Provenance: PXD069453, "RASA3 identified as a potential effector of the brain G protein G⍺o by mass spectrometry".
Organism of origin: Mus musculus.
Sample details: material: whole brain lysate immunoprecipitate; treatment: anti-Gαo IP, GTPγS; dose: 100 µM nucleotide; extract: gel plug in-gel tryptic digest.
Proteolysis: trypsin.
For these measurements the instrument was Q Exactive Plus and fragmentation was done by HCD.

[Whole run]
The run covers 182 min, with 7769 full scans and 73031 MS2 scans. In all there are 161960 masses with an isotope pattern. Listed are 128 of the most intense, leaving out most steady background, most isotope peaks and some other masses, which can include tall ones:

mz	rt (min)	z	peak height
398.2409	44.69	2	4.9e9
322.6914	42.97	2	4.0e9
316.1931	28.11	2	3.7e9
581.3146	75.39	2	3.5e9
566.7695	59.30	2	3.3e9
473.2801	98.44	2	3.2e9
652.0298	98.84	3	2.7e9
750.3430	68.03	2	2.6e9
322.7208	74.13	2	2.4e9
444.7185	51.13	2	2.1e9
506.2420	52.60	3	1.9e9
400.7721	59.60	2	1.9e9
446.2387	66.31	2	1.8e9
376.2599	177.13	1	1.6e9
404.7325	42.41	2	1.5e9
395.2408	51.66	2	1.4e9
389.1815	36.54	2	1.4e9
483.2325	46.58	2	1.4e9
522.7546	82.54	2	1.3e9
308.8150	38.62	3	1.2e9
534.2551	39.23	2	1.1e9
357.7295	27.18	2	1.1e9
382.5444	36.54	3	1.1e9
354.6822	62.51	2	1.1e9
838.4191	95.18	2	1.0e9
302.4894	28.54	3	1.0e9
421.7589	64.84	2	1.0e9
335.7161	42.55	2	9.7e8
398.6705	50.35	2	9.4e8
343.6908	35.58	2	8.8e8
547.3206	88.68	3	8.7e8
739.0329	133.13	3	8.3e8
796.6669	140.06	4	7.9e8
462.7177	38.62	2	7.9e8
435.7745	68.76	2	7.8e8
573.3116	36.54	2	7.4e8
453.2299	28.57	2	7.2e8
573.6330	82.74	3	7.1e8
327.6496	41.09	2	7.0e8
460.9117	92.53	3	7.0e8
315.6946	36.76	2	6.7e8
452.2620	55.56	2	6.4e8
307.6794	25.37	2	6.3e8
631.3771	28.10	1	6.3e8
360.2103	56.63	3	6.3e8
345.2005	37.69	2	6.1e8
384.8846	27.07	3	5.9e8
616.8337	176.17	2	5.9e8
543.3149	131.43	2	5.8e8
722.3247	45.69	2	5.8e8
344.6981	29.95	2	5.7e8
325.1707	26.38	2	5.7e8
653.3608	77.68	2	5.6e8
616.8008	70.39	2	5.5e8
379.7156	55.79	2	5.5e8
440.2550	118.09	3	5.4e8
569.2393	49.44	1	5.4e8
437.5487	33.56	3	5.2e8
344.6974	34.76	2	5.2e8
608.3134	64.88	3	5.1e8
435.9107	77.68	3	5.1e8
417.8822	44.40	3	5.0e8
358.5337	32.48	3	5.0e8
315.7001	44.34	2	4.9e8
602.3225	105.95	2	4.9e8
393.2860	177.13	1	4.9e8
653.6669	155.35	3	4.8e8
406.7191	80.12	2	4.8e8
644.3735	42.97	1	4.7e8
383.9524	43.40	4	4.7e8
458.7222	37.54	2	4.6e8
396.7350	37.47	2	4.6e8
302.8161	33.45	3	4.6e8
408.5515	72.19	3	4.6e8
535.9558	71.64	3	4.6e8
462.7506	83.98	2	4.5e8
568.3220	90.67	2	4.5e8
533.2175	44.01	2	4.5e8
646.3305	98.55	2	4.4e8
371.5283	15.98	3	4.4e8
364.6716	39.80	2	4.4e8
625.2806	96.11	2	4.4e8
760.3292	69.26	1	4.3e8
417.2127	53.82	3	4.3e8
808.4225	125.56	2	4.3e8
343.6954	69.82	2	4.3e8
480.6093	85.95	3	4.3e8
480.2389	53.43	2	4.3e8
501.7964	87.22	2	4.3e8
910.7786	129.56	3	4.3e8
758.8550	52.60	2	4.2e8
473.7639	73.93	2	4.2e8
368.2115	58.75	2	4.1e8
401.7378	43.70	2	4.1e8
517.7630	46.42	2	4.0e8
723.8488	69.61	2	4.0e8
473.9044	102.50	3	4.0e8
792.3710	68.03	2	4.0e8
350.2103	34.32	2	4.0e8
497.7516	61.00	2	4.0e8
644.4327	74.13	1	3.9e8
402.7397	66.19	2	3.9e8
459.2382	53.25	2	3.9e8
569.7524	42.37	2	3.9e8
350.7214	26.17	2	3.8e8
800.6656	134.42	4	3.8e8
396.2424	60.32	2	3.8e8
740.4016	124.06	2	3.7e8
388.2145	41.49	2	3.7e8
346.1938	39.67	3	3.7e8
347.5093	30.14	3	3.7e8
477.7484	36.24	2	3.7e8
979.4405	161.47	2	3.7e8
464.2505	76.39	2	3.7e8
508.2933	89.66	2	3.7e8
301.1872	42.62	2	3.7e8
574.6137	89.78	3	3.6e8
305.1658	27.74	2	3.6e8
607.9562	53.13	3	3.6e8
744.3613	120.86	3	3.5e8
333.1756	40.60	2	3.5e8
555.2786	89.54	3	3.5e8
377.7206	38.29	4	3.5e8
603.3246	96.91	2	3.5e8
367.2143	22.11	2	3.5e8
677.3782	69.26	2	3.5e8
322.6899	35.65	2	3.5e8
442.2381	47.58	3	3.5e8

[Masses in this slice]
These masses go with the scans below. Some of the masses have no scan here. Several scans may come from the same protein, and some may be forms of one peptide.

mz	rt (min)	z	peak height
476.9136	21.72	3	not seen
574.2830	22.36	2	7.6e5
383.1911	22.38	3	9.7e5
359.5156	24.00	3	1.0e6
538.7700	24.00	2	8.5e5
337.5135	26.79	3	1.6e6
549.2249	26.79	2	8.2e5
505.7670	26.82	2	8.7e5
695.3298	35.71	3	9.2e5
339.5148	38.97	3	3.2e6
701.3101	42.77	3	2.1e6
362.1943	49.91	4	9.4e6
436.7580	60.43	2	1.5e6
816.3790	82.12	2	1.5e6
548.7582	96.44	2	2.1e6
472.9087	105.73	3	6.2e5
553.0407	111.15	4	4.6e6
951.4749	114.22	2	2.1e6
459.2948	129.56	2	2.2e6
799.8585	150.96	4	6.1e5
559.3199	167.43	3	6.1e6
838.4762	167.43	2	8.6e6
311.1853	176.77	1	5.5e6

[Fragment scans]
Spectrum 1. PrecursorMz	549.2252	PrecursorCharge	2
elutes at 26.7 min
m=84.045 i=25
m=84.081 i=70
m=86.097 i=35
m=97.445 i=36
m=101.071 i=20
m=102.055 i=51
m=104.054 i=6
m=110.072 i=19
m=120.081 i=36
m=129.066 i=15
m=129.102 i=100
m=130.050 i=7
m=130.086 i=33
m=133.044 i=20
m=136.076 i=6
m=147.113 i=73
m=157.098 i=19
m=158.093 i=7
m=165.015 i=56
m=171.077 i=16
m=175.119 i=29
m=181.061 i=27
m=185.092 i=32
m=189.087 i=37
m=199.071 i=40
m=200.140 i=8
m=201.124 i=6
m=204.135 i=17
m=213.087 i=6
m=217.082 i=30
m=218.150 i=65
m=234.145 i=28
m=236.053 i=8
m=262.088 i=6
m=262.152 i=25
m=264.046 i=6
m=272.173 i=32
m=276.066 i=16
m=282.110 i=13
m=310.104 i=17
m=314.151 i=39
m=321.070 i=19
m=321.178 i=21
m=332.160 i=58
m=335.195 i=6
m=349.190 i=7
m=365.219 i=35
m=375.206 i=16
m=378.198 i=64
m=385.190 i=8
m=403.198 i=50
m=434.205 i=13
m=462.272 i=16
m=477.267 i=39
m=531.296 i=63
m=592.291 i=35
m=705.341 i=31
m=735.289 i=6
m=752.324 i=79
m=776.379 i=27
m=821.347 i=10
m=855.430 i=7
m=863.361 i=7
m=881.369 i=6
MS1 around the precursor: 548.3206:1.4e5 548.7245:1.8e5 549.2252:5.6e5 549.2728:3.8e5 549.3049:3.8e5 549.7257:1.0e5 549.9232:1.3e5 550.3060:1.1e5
Possible sequences: {"(ac)-SSEC(cam)DVGSSK": "99%"}
Identified fragments: 129.102 = y1-H2O | 752.324 = y7 | 147.113 = y1 | 84.081 = immonium K-NH3 | 378.198 = y4 | 102.055 = a1 | 199.071 = b2-H2O | 477.267 = y5 | 189.087 = a2 | 592.291 = y6 | 130.086 = y1-NH3 | 217.082 = b2 | 234.145 = y2 | 84.045 = immonium E-H2O | 321.178 = y3 | 133.044 = immonium C(cam) | 130.050 = b1 | 863.361 = y8-H2O | 881.369 = y8

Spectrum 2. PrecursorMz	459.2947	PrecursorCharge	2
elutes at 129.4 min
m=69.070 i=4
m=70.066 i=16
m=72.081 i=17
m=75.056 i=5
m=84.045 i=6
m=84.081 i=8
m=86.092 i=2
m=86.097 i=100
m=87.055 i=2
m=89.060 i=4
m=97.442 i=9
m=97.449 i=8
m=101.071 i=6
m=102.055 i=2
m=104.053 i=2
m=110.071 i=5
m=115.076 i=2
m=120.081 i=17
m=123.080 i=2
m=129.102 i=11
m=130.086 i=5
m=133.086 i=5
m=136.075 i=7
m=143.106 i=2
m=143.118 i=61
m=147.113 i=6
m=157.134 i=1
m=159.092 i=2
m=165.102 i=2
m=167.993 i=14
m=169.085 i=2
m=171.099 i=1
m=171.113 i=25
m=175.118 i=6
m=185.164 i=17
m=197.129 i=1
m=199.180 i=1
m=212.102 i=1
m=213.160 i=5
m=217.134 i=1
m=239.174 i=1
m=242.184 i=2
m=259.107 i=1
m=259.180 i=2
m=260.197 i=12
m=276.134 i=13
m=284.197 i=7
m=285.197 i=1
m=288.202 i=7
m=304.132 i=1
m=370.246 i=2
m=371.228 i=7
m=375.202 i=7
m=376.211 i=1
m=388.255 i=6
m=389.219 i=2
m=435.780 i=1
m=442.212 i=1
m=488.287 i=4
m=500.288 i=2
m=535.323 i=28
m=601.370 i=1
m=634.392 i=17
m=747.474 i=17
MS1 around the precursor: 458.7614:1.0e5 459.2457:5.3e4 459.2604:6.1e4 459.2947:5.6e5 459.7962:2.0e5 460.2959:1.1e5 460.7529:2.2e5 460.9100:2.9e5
Possible sequences: {"GILVFQLK": "99%"}
Identified fragments: 86.097 = immonium L/I | 143.118 = a2 | 535.323 = y4 | 171.113 = b2 | 120.081 = immonium F | 634.392 = y5 | 72.081 = immonium V | 747.474 = y6 | 185.164 = internal LV-CO | 276.134 = internal FQ | 260.197 = y2 | 129.102 = y1-H2O | 84.081 = immonium K-NH3 | 284.197 = b3 | 375.202 = internal VFQ | 371.228 = y3-NH3 | 147.113 = y1 | 388.255 = y3 | 84.045 = immonium Q-NH3 | 101.071 = immonium Q | 213.160 = internal LV | 130.086 = y1-NH3 | 488.287 = internal LVFQ | 370.246 = y3-H2O | 242.184 = y2-H2O | 389.219 = internal FQL

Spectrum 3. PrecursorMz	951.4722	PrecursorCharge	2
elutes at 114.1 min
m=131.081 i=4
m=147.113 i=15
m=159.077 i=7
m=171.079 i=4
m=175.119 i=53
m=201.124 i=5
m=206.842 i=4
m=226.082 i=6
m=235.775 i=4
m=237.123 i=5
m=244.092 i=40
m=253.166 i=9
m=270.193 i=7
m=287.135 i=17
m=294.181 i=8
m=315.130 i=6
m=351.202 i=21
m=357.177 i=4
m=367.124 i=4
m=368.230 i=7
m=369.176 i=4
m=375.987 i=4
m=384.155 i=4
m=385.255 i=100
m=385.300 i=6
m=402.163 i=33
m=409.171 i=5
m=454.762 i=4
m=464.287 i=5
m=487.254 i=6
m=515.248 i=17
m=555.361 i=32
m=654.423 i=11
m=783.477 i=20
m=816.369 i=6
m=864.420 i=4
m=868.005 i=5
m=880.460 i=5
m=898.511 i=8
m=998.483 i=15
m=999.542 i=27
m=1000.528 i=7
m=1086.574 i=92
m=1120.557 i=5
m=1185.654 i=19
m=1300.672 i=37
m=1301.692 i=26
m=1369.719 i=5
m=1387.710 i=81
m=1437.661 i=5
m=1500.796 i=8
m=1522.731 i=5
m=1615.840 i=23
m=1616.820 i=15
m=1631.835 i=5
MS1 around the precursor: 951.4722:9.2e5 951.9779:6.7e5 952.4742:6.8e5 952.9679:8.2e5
Possible sequences: {"SAQDLSDVSTDEVGIPLR": "99%"}
Identified fragments: 385.255 = y3 | 1086.574 = y10 | 1387.710 = y13 | 175.119 = y1 | 244.092 = internal QD | 1300.672 = y12 | 402.163 = b4 | 555.361 = y5 | 999.542 = y9 | 1615.840 = y15 | 783.477 = y7 | 1185.654 = y11 | 287.135 = b3 | 515.248 = b5 | 654.423 = y6 | 898.511 = y8 | 1500.796 = y14 | 159.077 = b2 | 270.193 = y2-H2O | 368.230 = y3-NH3 | 487.254 = a5 | 315.130 = internal AQD | 816.369 = b8 | 1369.719 = y13-H2O | 201.124 = internal LS | 384.155 = b4-H2O | 131.081 = a2 | 357.177 = internal QDL

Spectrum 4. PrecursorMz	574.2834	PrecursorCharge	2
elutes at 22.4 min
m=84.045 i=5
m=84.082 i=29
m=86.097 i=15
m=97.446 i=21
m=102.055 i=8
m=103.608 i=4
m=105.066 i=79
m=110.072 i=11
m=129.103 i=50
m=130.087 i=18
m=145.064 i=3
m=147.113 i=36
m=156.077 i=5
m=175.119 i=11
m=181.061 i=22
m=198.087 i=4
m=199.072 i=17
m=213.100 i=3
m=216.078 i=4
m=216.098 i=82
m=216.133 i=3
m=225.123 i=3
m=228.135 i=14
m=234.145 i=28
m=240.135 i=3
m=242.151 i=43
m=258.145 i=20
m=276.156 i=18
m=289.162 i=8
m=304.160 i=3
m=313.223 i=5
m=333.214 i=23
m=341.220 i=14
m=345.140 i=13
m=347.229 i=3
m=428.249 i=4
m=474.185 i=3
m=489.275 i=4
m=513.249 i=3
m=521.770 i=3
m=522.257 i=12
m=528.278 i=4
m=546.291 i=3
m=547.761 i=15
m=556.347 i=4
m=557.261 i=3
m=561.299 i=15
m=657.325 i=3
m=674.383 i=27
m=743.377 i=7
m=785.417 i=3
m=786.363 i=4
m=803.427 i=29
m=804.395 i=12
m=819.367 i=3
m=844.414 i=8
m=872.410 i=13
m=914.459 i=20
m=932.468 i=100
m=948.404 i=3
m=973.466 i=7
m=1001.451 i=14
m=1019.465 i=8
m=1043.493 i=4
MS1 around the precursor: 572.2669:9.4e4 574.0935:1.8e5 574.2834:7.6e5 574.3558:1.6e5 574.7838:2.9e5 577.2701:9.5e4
Possible sequences: {"SQEELREEK": "99%"}
Identified fragments: 932.468 = y7 | 216.098 = b2 | 129.103 = y1-H2O | 147.113 = y1 | 803.427 = y6 | 84.082 = immonium K-NH3 | 674.383 = y5 | 258.145 = y2-H2O | 914.459 = y7-H2O | 130.087 = y1-NH3 | 276.156 = y2 | 199.072 = b2-NH3 | 86.097 = immonium L/I | 561.299 = y4 | 1001.451 = b8 | 345.140 = b3 | 872.410 = b7 | 522.257 = y8-NH3(2+) | 844.414 = a7 | 102.055 = immonium E | 973.466 = a8 | 84.045 = immonium E-H2O | 1043.493 = y8-NH3 | 198.087 = b2-H2O | 528.278 = internal EELR | 785.417 = y6-H2O | 474.185 = b4

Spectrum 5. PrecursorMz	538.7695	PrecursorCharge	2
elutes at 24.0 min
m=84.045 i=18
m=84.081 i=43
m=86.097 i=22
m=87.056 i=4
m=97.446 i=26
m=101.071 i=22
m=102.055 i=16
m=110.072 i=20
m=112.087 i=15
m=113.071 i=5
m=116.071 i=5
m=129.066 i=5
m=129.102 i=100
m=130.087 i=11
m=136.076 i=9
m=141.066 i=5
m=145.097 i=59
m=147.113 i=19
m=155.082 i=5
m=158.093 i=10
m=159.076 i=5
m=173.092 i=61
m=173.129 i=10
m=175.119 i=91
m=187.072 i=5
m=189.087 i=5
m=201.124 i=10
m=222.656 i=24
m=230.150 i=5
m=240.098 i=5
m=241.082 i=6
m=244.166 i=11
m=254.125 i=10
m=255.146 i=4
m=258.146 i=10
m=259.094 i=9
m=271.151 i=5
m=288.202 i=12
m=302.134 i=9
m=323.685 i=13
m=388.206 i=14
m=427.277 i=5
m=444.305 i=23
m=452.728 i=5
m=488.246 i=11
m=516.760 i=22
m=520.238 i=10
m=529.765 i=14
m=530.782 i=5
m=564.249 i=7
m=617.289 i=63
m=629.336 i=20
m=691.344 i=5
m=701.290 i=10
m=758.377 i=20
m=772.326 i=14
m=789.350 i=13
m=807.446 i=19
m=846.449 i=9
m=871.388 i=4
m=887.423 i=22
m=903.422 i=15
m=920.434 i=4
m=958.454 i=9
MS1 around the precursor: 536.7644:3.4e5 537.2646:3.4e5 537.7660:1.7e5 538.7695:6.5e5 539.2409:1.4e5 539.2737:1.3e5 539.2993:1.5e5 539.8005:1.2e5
Possible sequences: {"TAEESDRLR": "99%"}
Identified fragments: 175.119 = y1 | 173.092 = b2 | 145.097 = a2 | 444.305 = y3 | 86.097 = immonium L/I | 887.423 = y7-NH3 | 629.336 = y5-NH3 | 758.377 = y6-NH3 | 84.045 = immonium E-H2O | 102.055 = immonium E | 112.087 = immonium R-NH3 | 529.765 = p-H2O(2+) | 388.206 = y6(2+) | 323.685 = y5(2+) | 288.202 = y2 | 488.246 = y8(2+) | 158.093 = y1-NH3 | 259.094 = internal EE | 302.134 = b3 | 958.454 = y8-NH3 | 241.082 = internal EE-H2O | 452.728 = y7(2+) | 155.082 = b2-H2O | 427.277 = y3-NH3

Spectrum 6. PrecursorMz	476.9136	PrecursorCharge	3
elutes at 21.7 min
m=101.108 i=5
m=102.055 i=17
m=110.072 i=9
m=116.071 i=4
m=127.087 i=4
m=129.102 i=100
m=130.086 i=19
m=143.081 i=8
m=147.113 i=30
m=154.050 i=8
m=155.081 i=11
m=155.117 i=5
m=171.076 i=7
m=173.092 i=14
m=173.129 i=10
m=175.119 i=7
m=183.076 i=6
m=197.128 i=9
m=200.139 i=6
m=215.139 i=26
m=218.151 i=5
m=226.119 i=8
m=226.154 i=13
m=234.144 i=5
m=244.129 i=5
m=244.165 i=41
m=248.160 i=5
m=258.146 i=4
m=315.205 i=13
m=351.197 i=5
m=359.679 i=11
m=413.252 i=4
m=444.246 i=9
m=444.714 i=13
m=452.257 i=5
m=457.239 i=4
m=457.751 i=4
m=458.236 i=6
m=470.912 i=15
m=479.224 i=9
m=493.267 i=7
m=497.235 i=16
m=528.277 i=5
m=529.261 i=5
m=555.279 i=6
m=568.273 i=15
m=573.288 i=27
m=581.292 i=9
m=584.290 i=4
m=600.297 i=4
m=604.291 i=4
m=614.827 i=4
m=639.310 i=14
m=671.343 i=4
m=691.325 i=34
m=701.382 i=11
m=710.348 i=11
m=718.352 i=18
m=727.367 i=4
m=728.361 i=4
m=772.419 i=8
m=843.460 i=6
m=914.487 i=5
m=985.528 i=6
Possible sequences: {"EADKAAAAKEEAPK": "99%"}
Identified fragments: 129.102 = y1-H2O | 244.165 = y2 | 147.113 = y1 | 573.288 = y5 | 130.086 = y1-NH3 | 102.055 = a1 | 497.235 = b5-H2O | 470.912 = p-H2O(3+) | 568.273 = b6-H2O | 639.310 = b7-H2O | 173.092 = a2 | 226.154 = y2-H2O | 315.205 = y3 | 701.382 = y6 | 710.348 = b8-H2O | 444.246 = y4 | 143.081 = internal AA | 772.419 = y7 | 493.267 = y10(2+) | 200.139 = internal KA | 183.076 = b2-H2O | 985.528 = y10 | 843.460 = y8 | 555.279 = y5-H2O | 244.129 = internal DK | 351.197 = y6(2+) | 914.487 = y9 | 101.108 = immonium K | 584.290 = b12-H2O(2+) | 614.827 = y12(2+) | 728.361 = b8 | 457.751 = y9(2+) | 258.146 = internal KE

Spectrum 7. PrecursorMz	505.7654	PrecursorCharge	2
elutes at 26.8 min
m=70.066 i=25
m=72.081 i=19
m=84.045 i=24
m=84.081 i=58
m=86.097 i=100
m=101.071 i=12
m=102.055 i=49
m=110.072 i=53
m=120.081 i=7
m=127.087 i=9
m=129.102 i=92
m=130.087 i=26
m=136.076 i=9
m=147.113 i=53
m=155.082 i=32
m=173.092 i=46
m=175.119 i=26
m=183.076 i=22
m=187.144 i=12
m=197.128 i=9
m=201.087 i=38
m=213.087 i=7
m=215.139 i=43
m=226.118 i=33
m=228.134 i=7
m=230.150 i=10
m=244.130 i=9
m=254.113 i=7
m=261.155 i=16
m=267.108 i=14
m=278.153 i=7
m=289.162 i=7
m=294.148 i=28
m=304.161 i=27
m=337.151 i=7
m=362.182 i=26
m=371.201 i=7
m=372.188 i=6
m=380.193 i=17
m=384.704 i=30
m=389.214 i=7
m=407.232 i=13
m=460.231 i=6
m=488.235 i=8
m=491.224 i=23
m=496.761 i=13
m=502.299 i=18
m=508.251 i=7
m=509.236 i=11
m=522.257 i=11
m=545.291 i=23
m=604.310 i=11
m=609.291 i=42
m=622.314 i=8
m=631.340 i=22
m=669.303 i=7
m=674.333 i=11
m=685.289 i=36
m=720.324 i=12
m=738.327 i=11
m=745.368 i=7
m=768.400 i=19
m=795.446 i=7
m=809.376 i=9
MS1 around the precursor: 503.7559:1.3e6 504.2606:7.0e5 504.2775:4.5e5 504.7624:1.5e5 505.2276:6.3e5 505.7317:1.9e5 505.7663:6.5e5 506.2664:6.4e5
Possible sequences: {"EIHELQNK": "99%"}
Identified fragments: 86.097 = immonium L/I | 129.102 = y1-H2O | 84.081 = immonium K-NH3 | 147.113 = y1 | 110.072 = immonium H | 102.055 = a1 | 215.139 = a2 | 384.704 = y6(2+) | 130.087 = y1-NH3 | 362.182 = b3-H2O | 84.045 = immonium E-H2O | 491.224 = b4-H2O | 631.340 = y5 | 768.400 = y6 | 502.299 = y4 | 380.193 = b3 | 261.155 = y2 | 267.108 = internal HE | 496.761 = p-H2O(2+) | 101.071 = immonium Q | 604.310 = b5-H2O | 509.236 = b4 | 244.130 = y2-NH3 | 622.314 = b5 | 389.214 = y3 | 371.201 = y3-H2O | 508.251 = internal HELQ | 372.188 = y3-NH3

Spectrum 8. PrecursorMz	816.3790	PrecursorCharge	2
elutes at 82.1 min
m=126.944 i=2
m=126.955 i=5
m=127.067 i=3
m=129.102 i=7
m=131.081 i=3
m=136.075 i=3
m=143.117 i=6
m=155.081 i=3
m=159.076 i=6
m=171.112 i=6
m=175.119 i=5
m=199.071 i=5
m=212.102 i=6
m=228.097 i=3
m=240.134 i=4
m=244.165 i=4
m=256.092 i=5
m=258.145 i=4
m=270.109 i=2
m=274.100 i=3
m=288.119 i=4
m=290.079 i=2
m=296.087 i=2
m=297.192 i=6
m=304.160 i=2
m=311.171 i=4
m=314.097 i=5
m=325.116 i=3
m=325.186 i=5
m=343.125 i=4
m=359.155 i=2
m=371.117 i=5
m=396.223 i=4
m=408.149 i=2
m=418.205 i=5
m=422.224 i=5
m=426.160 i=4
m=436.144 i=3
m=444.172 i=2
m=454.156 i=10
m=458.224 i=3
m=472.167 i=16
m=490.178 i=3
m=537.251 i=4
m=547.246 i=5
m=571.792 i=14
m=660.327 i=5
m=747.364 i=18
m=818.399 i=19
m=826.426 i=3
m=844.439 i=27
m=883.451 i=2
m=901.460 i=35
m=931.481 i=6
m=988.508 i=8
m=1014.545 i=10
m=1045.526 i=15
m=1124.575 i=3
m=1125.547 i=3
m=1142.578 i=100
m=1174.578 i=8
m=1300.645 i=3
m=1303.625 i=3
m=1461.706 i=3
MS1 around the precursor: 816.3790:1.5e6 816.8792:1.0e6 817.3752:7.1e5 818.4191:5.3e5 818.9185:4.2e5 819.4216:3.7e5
Possible sequences: {"ESDGTPGGLASLENER": "99%"}
Identified fragments: 1142.578 = y11 | 818.399 = y7 | 747.364 = y6 | 472.167 = b5-H2O | 1045.526 = y10 | 571.792 = y11(2+) | 988.508 = y9 | 212.102 = internal PGG | 159.076 = internal GT | 931.481 = y8 | 325.186 = internal PGGL | 175.119 = y1 | 660.327 = y5 | 371.117 = b4-H2O | 547.246 = y4 | 418.205 = y3 | 199.071 = b2-H2O | 314.097 = b3-H2O | 396.223 = internal PGGLA | 1125.547 = y11-NH3 | 1300.645 = y13 | 490.178 = b5 | 155.081 = internal PG | 131.081 = internal GT-CO | 1124.575 = y11-H2O | 304.160 = y2
Probably co-isolated: AVSAEC(cam)LGPPLDSSTK (2+, m/z 816.40): 171.112 = b2 | 258.145 = b3 | 422.224 = y4 | 458.224 = b5 | 537.251 = y5 | 844.439 = y8 | 901.460 = y9 | 1014.545 = y10 | 1174.578 = y11 | 1303.625 = y12

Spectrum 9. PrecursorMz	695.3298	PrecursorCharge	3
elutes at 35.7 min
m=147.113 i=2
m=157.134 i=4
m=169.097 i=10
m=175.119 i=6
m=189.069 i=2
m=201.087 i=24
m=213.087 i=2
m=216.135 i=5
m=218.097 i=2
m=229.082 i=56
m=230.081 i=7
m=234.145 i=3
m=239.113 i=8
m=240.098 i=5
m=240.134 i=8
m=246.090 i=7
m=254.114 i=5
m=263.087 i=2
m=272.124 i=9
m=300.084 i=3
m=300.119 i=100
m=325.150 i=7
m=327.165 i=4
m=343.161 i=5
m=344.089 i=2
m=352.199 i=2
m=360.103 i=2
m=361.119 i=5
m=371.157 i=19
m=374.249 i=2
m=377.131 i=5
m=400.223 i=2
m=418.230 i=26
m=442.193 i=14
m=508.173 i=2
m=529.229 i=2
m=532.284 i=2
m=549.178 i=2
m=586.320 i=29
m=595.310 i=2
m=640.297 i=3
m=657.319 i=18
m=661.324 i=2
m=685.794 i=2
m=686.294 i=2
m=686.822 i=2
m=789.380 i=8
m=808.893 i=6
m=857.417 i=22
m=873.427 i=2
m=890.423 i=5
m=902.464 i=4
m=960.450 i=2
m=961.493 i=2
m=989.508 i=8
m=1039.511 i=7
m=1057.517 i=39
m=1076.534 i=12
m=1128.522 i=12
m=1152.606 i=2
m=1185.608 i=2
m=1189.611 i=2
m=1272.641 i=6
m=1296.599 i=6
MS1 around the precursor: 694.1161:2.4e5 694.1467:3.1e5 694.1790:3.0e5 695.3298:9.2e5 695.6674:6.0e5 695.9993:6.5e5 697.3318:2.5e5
Possible sequences: {"(+26)-SDAAPAASDSKPSSAEPAPSSK": "90%"}
Identified fragments: 300.119 = b3 | 229.082 = b2 | 1057.517 = y11 | 586.320 = y6 | 418.230 = y4 | 201.087 = a2 | 857.417 = y18(2+) | 371.157 = b4 | 442.193 = internal PAASD | 169.097 = internal AP | 272.124 = a3 | 240.134 = internal AAP | 1039.511 = y11-H2O | 1272.641 = y13 | 808.893 = y17(2+) | 343.161 = a4 | 216.135 = y2-H2O | 327.165 = internal PAAS | 234.145 = y2 | 147.113 = y1 | 1185.608 = y12 | 873.427 = y9 | 529.229 = internal PAASDS | 400.223 = y4-H2O

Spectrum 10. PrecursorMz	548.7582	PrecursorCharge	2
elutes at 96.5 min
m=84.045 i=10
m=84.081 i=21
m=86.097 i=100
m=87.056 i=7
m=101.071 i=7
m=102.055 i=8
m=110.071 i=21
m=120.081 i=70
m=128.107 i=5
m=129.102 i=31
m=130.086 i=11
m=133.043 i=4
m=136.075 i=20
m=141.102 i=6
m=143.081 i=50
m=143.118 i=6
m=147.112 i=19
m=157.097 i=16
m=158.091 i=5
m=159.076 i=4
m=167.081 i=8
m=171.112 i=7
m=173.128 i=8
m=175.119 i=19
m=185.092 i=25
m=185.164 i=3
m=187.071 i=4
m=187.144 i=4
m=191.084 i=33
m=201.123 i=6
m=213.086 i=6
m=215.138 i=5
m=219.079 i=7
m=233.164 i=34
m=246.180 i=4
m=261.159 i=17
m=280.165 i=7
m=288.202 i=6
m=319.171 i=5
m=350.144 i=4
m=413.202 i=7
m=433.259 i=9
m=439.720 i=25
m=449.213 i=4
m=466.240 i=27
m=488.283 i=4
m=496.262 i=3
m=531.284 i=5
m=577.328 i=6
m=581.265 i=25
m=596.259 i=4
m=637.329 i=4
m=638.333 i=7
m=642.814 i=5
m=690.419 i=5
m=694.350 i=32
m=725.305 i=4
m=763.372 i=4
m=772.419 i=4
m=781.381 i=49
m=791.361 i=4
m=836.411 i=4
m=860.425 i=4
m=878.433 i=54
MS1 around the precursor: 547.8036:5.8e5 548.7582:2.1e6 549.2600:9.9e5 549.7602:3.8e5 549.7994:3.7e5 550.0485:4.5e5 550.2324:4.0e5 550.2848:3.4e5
Possible sequences: {"SMPSLDFSGR": "99%"}
Identified fragments: 86.097 = immonium L/I | 120.081 = immonium F | 878.433 = y8 | 781.381 = y7 | 191.084 = a2 | 694.350 = y6 | 466.240 = y4 | 185.092 = internal PS | 439.720 = y8(2+) | 581.265 = y5 | 175.119 = y1 | 157.097 = internal PS-CO | 173.128 = internal SL-CO | 167.081 = internal PS-H2O | 219.079 = b2 | 413.202 = internal PSLD | 201.123 = internal SL | 319.171 = y3 | 158.091 = y1-NH3 | 763.372 = y7-H2O | 449.213 = y4-NH3 | 860.425 = y8-H2O

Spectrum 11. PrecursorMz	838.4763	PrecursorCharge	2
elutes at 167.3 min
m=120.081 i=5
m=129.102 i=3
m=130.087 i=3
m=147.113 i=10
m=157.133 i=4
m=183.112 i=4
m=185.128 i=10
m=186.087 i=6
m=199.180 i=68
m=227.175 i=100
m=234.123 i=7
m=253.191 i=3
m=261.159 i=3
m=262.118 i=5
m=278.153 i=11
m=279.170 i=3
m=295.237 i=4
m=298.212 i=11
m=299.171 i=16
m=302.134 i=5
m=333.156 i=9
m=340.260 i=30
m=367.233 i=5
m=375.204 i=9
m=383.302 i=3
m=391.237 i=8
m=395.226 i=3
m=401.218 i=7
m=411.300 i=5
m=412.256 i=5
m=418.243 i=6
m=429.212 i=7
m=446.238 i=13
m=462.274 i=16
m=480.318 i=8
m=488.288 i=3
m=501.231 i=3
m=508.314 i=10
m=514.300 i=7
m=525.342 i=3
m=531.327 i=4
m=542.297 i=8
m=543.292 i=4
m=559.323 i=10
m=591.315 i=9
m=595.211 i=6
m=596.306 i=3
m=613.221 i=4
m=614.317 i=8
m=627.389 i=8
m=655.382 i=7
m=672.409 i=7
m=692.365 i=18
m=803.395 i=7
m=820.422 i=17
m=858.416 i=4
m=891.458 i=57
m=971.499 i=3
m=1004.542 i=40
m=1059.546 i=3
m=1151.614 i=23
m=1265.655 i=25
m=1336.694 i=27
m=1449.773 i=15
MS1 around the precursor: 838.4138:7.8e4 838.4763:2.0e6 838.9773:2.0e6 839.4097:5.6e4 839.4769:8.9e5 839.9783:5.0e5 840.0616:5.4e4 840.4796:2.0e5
Possible sequences: {"ILLANFLAQTEALMK": "99%"}
Identified fragments: 227.175 = b2 | 199.180 = a2 | 891.458 = y8 | 1004.542 = y9 | 340.260 = b3 | 1336.694 = y12 | 1265.655 = y11 | 1151.614 = y10 | 692.365 = y6 | 820.422 = y7 | 462.274 = y4 | 299.171 = internal LAN | 1449.773 = y13 | 446.238 = y8(2+) | 278.153 = y2 | 298.212 = internal LLA | 508.314 = b5-NH3 | 185.128 = internal LA | 147.113 = y1 | 375.204 = internal NFL | 591.315 = y5 | 333.156 = internal ANF | 391.237 = y3 | 803.395 = y7-NH3 | 234.123 = internal NF-CO | 672.409 = b6 | 655.382 = b6-NH3 | 186.087 = internal AN | 302.134 = internal TEA | 120.081 = immonium F | 412.256 = internal LLAN | 262.118 = internal NF | 411.300 = b4 | 157.133 = internal LA-CO | 383.302 = a4 | 130.087 = y1-NH3 | 261.159 = internal FL | 129.102 = y1-H2O | 525.342 = b5

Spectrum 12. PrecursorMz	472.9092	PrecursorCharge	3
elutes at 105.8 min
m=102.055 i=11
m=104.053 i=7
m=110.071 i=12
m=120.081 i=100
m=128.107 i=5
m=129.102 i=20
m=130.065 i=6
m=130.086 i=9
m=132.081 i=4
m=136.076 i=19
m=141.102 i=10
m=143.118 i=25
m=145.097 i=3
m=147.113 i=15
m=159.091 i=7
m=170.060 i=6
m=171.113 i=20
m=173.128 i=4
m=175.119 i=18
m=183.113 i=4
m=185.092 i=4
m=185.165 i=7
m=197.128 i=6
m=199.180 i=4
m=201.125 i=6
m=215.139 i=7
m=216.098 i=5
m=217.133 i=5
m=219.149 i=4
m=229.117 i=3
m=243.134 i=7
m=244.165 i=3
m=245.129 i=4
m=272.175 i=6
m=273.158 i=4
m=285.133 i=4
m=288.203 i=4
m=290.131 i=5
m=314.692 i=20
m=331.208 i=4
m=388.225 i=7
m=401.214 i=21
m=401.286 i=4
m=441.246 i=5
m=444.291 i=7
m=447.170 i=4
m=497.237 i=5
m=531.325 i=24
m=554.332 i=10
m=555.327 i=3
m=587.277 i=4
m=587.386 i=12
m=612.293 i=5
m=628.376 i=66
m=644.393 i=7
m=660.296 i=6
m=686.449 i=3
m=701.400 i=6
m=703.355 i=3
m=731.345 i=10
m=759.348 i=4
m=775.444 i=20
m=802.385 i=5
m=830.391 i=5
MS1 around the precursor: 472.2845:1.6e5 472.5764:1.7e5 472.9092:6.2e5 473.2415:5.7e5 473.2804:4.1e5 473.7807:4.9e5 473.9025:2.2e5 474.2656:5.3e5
Possible sequences: {"(ac)-LRELFEADPER": "40%"}
Identified fragments: 120.081 = immonium F | 401.214 = y3 | 175.119 = y1 | 102.055 = immonium E | 554.332 = b4 | 701.400 = b5 | 128.107 = a1 | 441.246 = b3 | 587.277 = y5

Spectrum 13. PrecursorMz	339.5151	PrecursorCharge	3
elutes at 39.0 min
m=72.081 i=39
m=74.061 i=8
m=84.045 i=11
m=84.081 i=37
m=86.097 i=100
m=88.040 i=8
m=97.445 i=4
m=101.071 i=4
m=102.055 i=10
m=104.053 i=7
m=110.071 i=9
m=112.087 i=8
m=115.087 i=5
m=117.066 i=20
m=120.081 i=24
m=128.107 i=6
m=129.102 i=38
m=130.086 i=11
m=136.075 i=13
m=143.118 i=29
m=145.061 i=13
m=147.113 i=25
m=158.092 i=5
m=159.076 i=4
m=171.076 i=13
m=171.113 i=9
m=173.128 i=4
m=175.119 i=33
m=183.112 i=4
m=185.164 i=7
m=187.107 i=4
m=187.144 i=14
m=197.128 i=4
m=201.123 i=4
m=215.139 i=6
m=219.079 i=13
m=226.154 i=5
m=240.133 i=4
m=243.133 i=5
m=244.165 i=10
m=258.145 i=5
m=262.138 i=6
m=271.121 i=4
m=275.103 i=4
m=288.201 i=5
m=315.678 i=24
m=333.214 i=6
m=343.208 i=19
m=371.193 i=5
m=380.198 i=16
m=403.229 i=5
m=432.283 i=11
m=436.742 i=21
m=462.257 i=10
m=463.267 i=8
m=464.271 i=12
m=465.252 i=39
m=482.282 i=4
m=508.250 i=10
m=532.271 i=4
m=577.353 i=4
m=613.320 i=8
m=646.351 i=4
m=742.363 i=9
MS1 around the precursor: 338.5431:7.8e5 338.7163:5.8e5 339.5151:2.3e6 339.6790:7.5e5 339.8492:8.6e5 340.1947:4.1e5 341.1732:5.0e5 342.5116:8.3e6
Possible sequences: {"SGLEMRPAR": "99%"}
Identified fragments: 86.097 = immonium L/I | 465.252 = y8(2+) | 175.119 = y1 | 143.118 = internal GL-CO | 315.678 = y5(2+) | 436.742 = y7(2+) | 117.066 = a2 | 343.208 = y3 | 380.198 = y6(2+) | 145.061 = b2 | 84.045 = immonium E-H2O | 102.055 = immonium E | 742.363 = y6-NH3 | 171.113 = internal GL | 112.087 = immonium R-NH3 | 613.320 = y5-NH3 | 104.053 = immonium M | 215.139 = internal LE-CO | 158.092 = y1-NH3 | 243.133 = internal LE | 258.145 = b3 | 371.193 = y6-H2O(2+) | 482.282 = y4-NH3 | 240.133 = b3-H2O

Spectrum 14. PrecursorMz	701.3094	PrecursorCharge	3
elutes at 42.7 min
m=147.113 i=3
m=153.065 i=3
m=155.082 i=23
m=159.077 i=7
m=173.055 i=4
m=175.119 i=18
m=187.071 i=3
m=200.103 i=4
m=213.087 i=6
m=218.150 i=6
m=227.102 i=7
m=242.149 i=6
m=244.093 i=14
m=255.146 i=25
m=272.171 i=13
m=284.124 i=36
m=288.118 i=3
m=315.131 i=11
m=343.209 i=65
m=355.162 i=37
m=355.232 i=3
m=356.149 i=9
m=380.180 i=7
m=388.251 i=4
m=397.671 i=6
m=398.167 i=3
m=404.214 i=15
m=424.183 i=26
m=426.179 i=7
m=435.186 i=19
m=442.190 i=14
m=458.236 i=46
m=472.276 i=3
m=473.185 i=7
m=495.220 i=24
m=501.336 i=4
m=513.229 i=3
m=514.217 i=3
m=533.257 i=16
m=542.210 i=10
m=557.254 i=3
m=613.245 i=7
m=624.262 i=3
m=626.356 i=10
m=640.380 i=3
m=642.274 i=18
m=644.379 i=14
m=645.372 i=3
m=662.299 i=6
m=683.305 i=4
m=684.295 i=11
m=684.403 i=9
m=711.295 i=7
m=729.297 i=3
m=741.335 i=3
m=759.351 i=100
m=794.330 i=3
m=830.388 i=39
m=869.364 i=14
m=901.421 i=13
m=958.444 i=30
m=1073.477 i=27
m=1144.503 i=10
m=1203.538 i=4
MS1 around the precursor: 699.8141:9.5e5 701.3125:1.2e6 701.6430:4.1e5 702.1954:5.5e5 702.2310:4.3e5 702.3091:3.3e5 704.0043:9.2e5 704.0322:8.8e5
Possible sequences: {"(+26)-AGEASAESTGAADGAAPEEGEAK": "90%"}
Identified fragments: 759.351 = y7 | 830.388 = y8 | 355.162 = b4 | 284.124 = b3 | 958.444 = y10 | 1073.477 = y11 | 424.183 = b5-H2O | 495.220 = b6-H2O | 155.082 = b2 | 642.274 = b7 | 533.257 = y5 | 404.214 = y4 | 442.190 = b5 | 869.364 = b10-H2O | 244.093 = internal ADG | 901.421 = y9 | 315.131 = internal GAAD | 1144.503 = y12 | 542.210 = internal PEEGE | 613.245 = internal PEEGEA | 159.077 = internal AS | 711.295 = b8-H2O | 380.180 = y7(2+) | 227.102 = internal PE | 662.299 = y6 | 218.150 = y2 | 200.103 = internal GAA | 173.055 = internal DG | 513.229 = b6 | 187.071 = internal GE | 741.335 = y7-H2O | 147.113 = y1 | 624.262 = b7-H2O | 729.297 = b8 | 288.118 = internal EAS

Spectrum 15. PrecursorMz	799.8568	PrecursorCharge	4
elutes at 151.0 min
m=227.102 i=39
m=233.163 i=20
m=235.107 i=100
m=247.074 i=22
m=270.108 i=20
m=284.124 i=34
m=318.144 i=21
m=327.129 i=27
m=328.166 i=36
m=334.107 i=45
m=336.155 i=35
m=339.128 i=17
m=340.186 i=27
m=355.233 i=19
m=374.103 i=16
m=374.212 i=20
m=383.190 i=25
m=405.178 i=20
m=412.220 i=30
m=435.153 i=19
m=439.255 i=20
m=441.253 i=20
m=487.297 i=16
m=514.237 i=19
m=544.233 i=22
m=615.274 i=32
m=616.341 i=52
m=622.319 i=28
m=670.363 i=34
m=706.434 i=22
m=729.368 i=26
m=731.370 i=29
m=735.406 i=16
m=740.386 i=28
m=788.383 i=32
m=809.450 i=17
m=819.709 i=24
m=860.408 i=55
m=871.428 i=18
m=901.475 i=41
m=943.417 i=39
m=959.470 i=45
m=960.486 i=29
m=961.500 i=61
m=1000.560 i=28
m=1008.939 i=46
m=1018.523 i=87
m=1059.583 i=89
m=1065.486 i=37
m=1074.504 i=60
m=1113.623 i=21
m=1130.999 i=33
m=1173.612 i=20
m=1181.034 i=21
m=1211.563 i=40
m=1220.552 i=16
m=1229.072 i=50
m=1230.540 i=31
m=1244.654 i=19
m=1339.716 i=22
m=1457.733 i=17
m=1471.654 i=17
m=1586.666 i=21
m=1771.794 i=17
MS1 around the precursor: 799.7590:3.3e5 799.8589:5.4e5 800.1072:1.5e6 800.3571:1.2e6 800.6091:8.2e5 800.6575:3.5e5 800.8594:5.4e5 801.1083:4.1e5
Possible sequences: {"SFTSMDAPVMIMNGKDEMHDVEDELAQR": "99%"}
Identified fragments: 235.107 = b2 | 1074.504 = y9 | 860.408 = y7 | 616.341 = y5 | 1229.072 = y21(2+) | 1008.939 = y17(2+) | 959.470 = y8 | 334.107 = internal SMD | 1211.563 = y10 | 943.417 = y16(2+) | 1065.486 = y18(2+) | 328.166 = internal PVM | 336.155 = b3 | 284.124 = internal DAP | 1130.999 = y19(2+) | 731.370 = y6 | 383.190 = internal DAPV | 819.709 = y21(3+) | 318.144 = b3-H2O | 1586.666 = y13 | 374.212 = y3 | 405.178 = b4-H2O | 441.253 = internal PVMI | 435.153 = internal TSMD | 1471.654 = y12 | 1771.794 = y15 | 487.297 = y4 | 1220.552 = y21-NH3(2+)

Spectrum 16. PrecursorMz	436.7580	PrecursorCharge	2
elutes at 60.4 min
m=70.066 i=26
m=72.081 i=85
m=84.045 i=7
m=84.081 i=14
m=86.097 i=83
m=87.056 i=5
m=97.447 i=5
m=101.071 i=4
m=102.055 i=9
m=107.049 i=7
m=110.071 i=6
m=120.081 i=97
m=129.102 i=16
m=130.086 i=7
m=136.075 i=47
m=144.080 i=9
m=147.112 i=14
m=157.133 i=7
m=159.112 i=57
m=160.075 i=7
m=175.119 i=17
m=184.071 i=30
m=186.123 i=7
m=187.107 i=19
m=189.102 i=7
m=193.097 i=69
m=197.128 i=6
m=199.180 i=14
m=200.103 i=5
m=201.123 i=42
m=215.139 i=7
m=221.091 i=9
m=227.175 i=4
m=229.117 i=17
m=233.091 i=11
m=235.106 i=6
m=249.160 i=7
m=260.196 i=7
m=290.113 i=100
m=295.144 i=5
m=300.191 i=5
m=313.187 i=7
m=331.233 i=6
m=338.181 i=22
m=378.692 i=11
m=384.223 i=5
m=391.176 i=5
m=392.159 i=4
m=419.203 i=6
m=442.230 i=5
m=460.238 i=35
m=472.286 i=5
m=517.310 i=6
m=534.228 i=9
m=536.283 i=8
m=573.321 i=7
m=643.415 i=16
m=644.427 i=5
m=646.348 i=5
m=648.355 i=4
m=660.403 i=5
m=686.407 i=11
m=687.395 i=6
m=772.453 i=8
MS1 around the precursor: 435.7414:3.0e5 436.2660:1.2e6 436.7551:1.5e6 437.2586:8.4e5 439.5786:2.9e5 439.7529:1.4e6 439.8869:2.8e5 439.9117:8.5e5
Possible sequences: {"SVLLPSEK": "98%"}
Identified fragments: 72.081 = immonium V | 86.097 = immonium L/I | 159.112 = a2 | 460.238 = y4 | 70.066 = immonium P | 187.107 = b2 | 129.102 = y1-H2O | 84.081 = immonium K-NH3 | 147.112 = y1 | 686.407 = y6 | 102.055 = immonium E | 130.086 = y1-NH3 | 573.321 = y5 | 84.045 = immonium E-H2O | 300.191 = b3 | 442.230 = y4-H2O

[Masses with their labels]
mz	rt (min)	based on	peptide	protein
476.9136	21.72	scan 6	EADKAAAAKEEAPK	Basp1
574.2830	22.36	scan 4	SQEELREEK	Afdn
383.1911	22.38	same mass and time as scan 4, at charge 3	SQEELREEK	Afdn
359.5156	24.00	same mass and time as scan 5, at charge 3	TAEESDRLR	Afdn
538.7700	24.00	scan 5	TAEESDRLR	Afdn
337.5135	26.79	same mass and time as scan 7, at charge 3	EIHELQNK	Afdn
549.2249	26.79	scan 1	(ac)-SSEC(cam)DVGSSK	Sorbs1
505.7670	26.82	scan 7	EIHELQNK	Afdn
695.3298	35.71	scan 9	(+26)-SDAAPAASDSKPSSAEPAPSSK	Basp1
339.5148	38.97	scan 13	SGLEMRPAR	Sorbs1
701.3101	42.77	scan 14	(+26)-AGEASAESTGAADGAAPEEGEAK	Basp1
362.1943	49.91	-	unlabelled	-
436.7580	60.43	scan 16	SVLLPSEK	Sorbs1
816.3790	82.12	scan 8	ESDGTPGGLASLENER	Sorbs1
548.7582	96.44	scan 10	SMPSLDFSGR	Sorbs1
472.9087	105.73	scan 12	(ac)-LRELFEADPER (only a guess)	Gpi, if the peptide is right
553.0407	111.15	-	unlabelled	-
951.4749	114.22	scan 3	SAQDLSDVSTDEVGIPLR	Sorbs1
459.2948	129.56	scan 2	GILVFQLK	Afdn
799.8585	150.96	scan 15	SFTSMDAPVMIMNGKDEMHDVEDELAQR	Add3
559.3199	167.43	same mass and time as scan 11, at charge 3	ILLANFLAQTEALMK	Gpi
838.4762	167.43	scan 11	ILLANFLAQTEALMK	Gpi
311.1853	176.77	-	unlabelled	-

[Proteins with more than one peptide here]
- Scans 1, 3, 8, 10, 13 and 16: 6 peptides of Sorbin and SH3 domain-containing protein 1 (Sorbs1, Q62417). These scans cover residues 2-11, 204-221, 431-446, 544-551, 694-703 and 1047-1055 of its 1290 residues.
- Scans 2, 4, 5 and 7: 4 peptides of Afadin (Afdn, Q9QZQ1). These scans cover residues 337-344, 1275-1283, 1537-1544 and 1548-1556 of its 1820 residues.
- Scans 6, 9 and 14: 3 peptides of Brain acid soluble protein 1 (Basp1, Q91XV3). These scans cover residues 73-86, 124-146 and 160-181 of its 226 residues.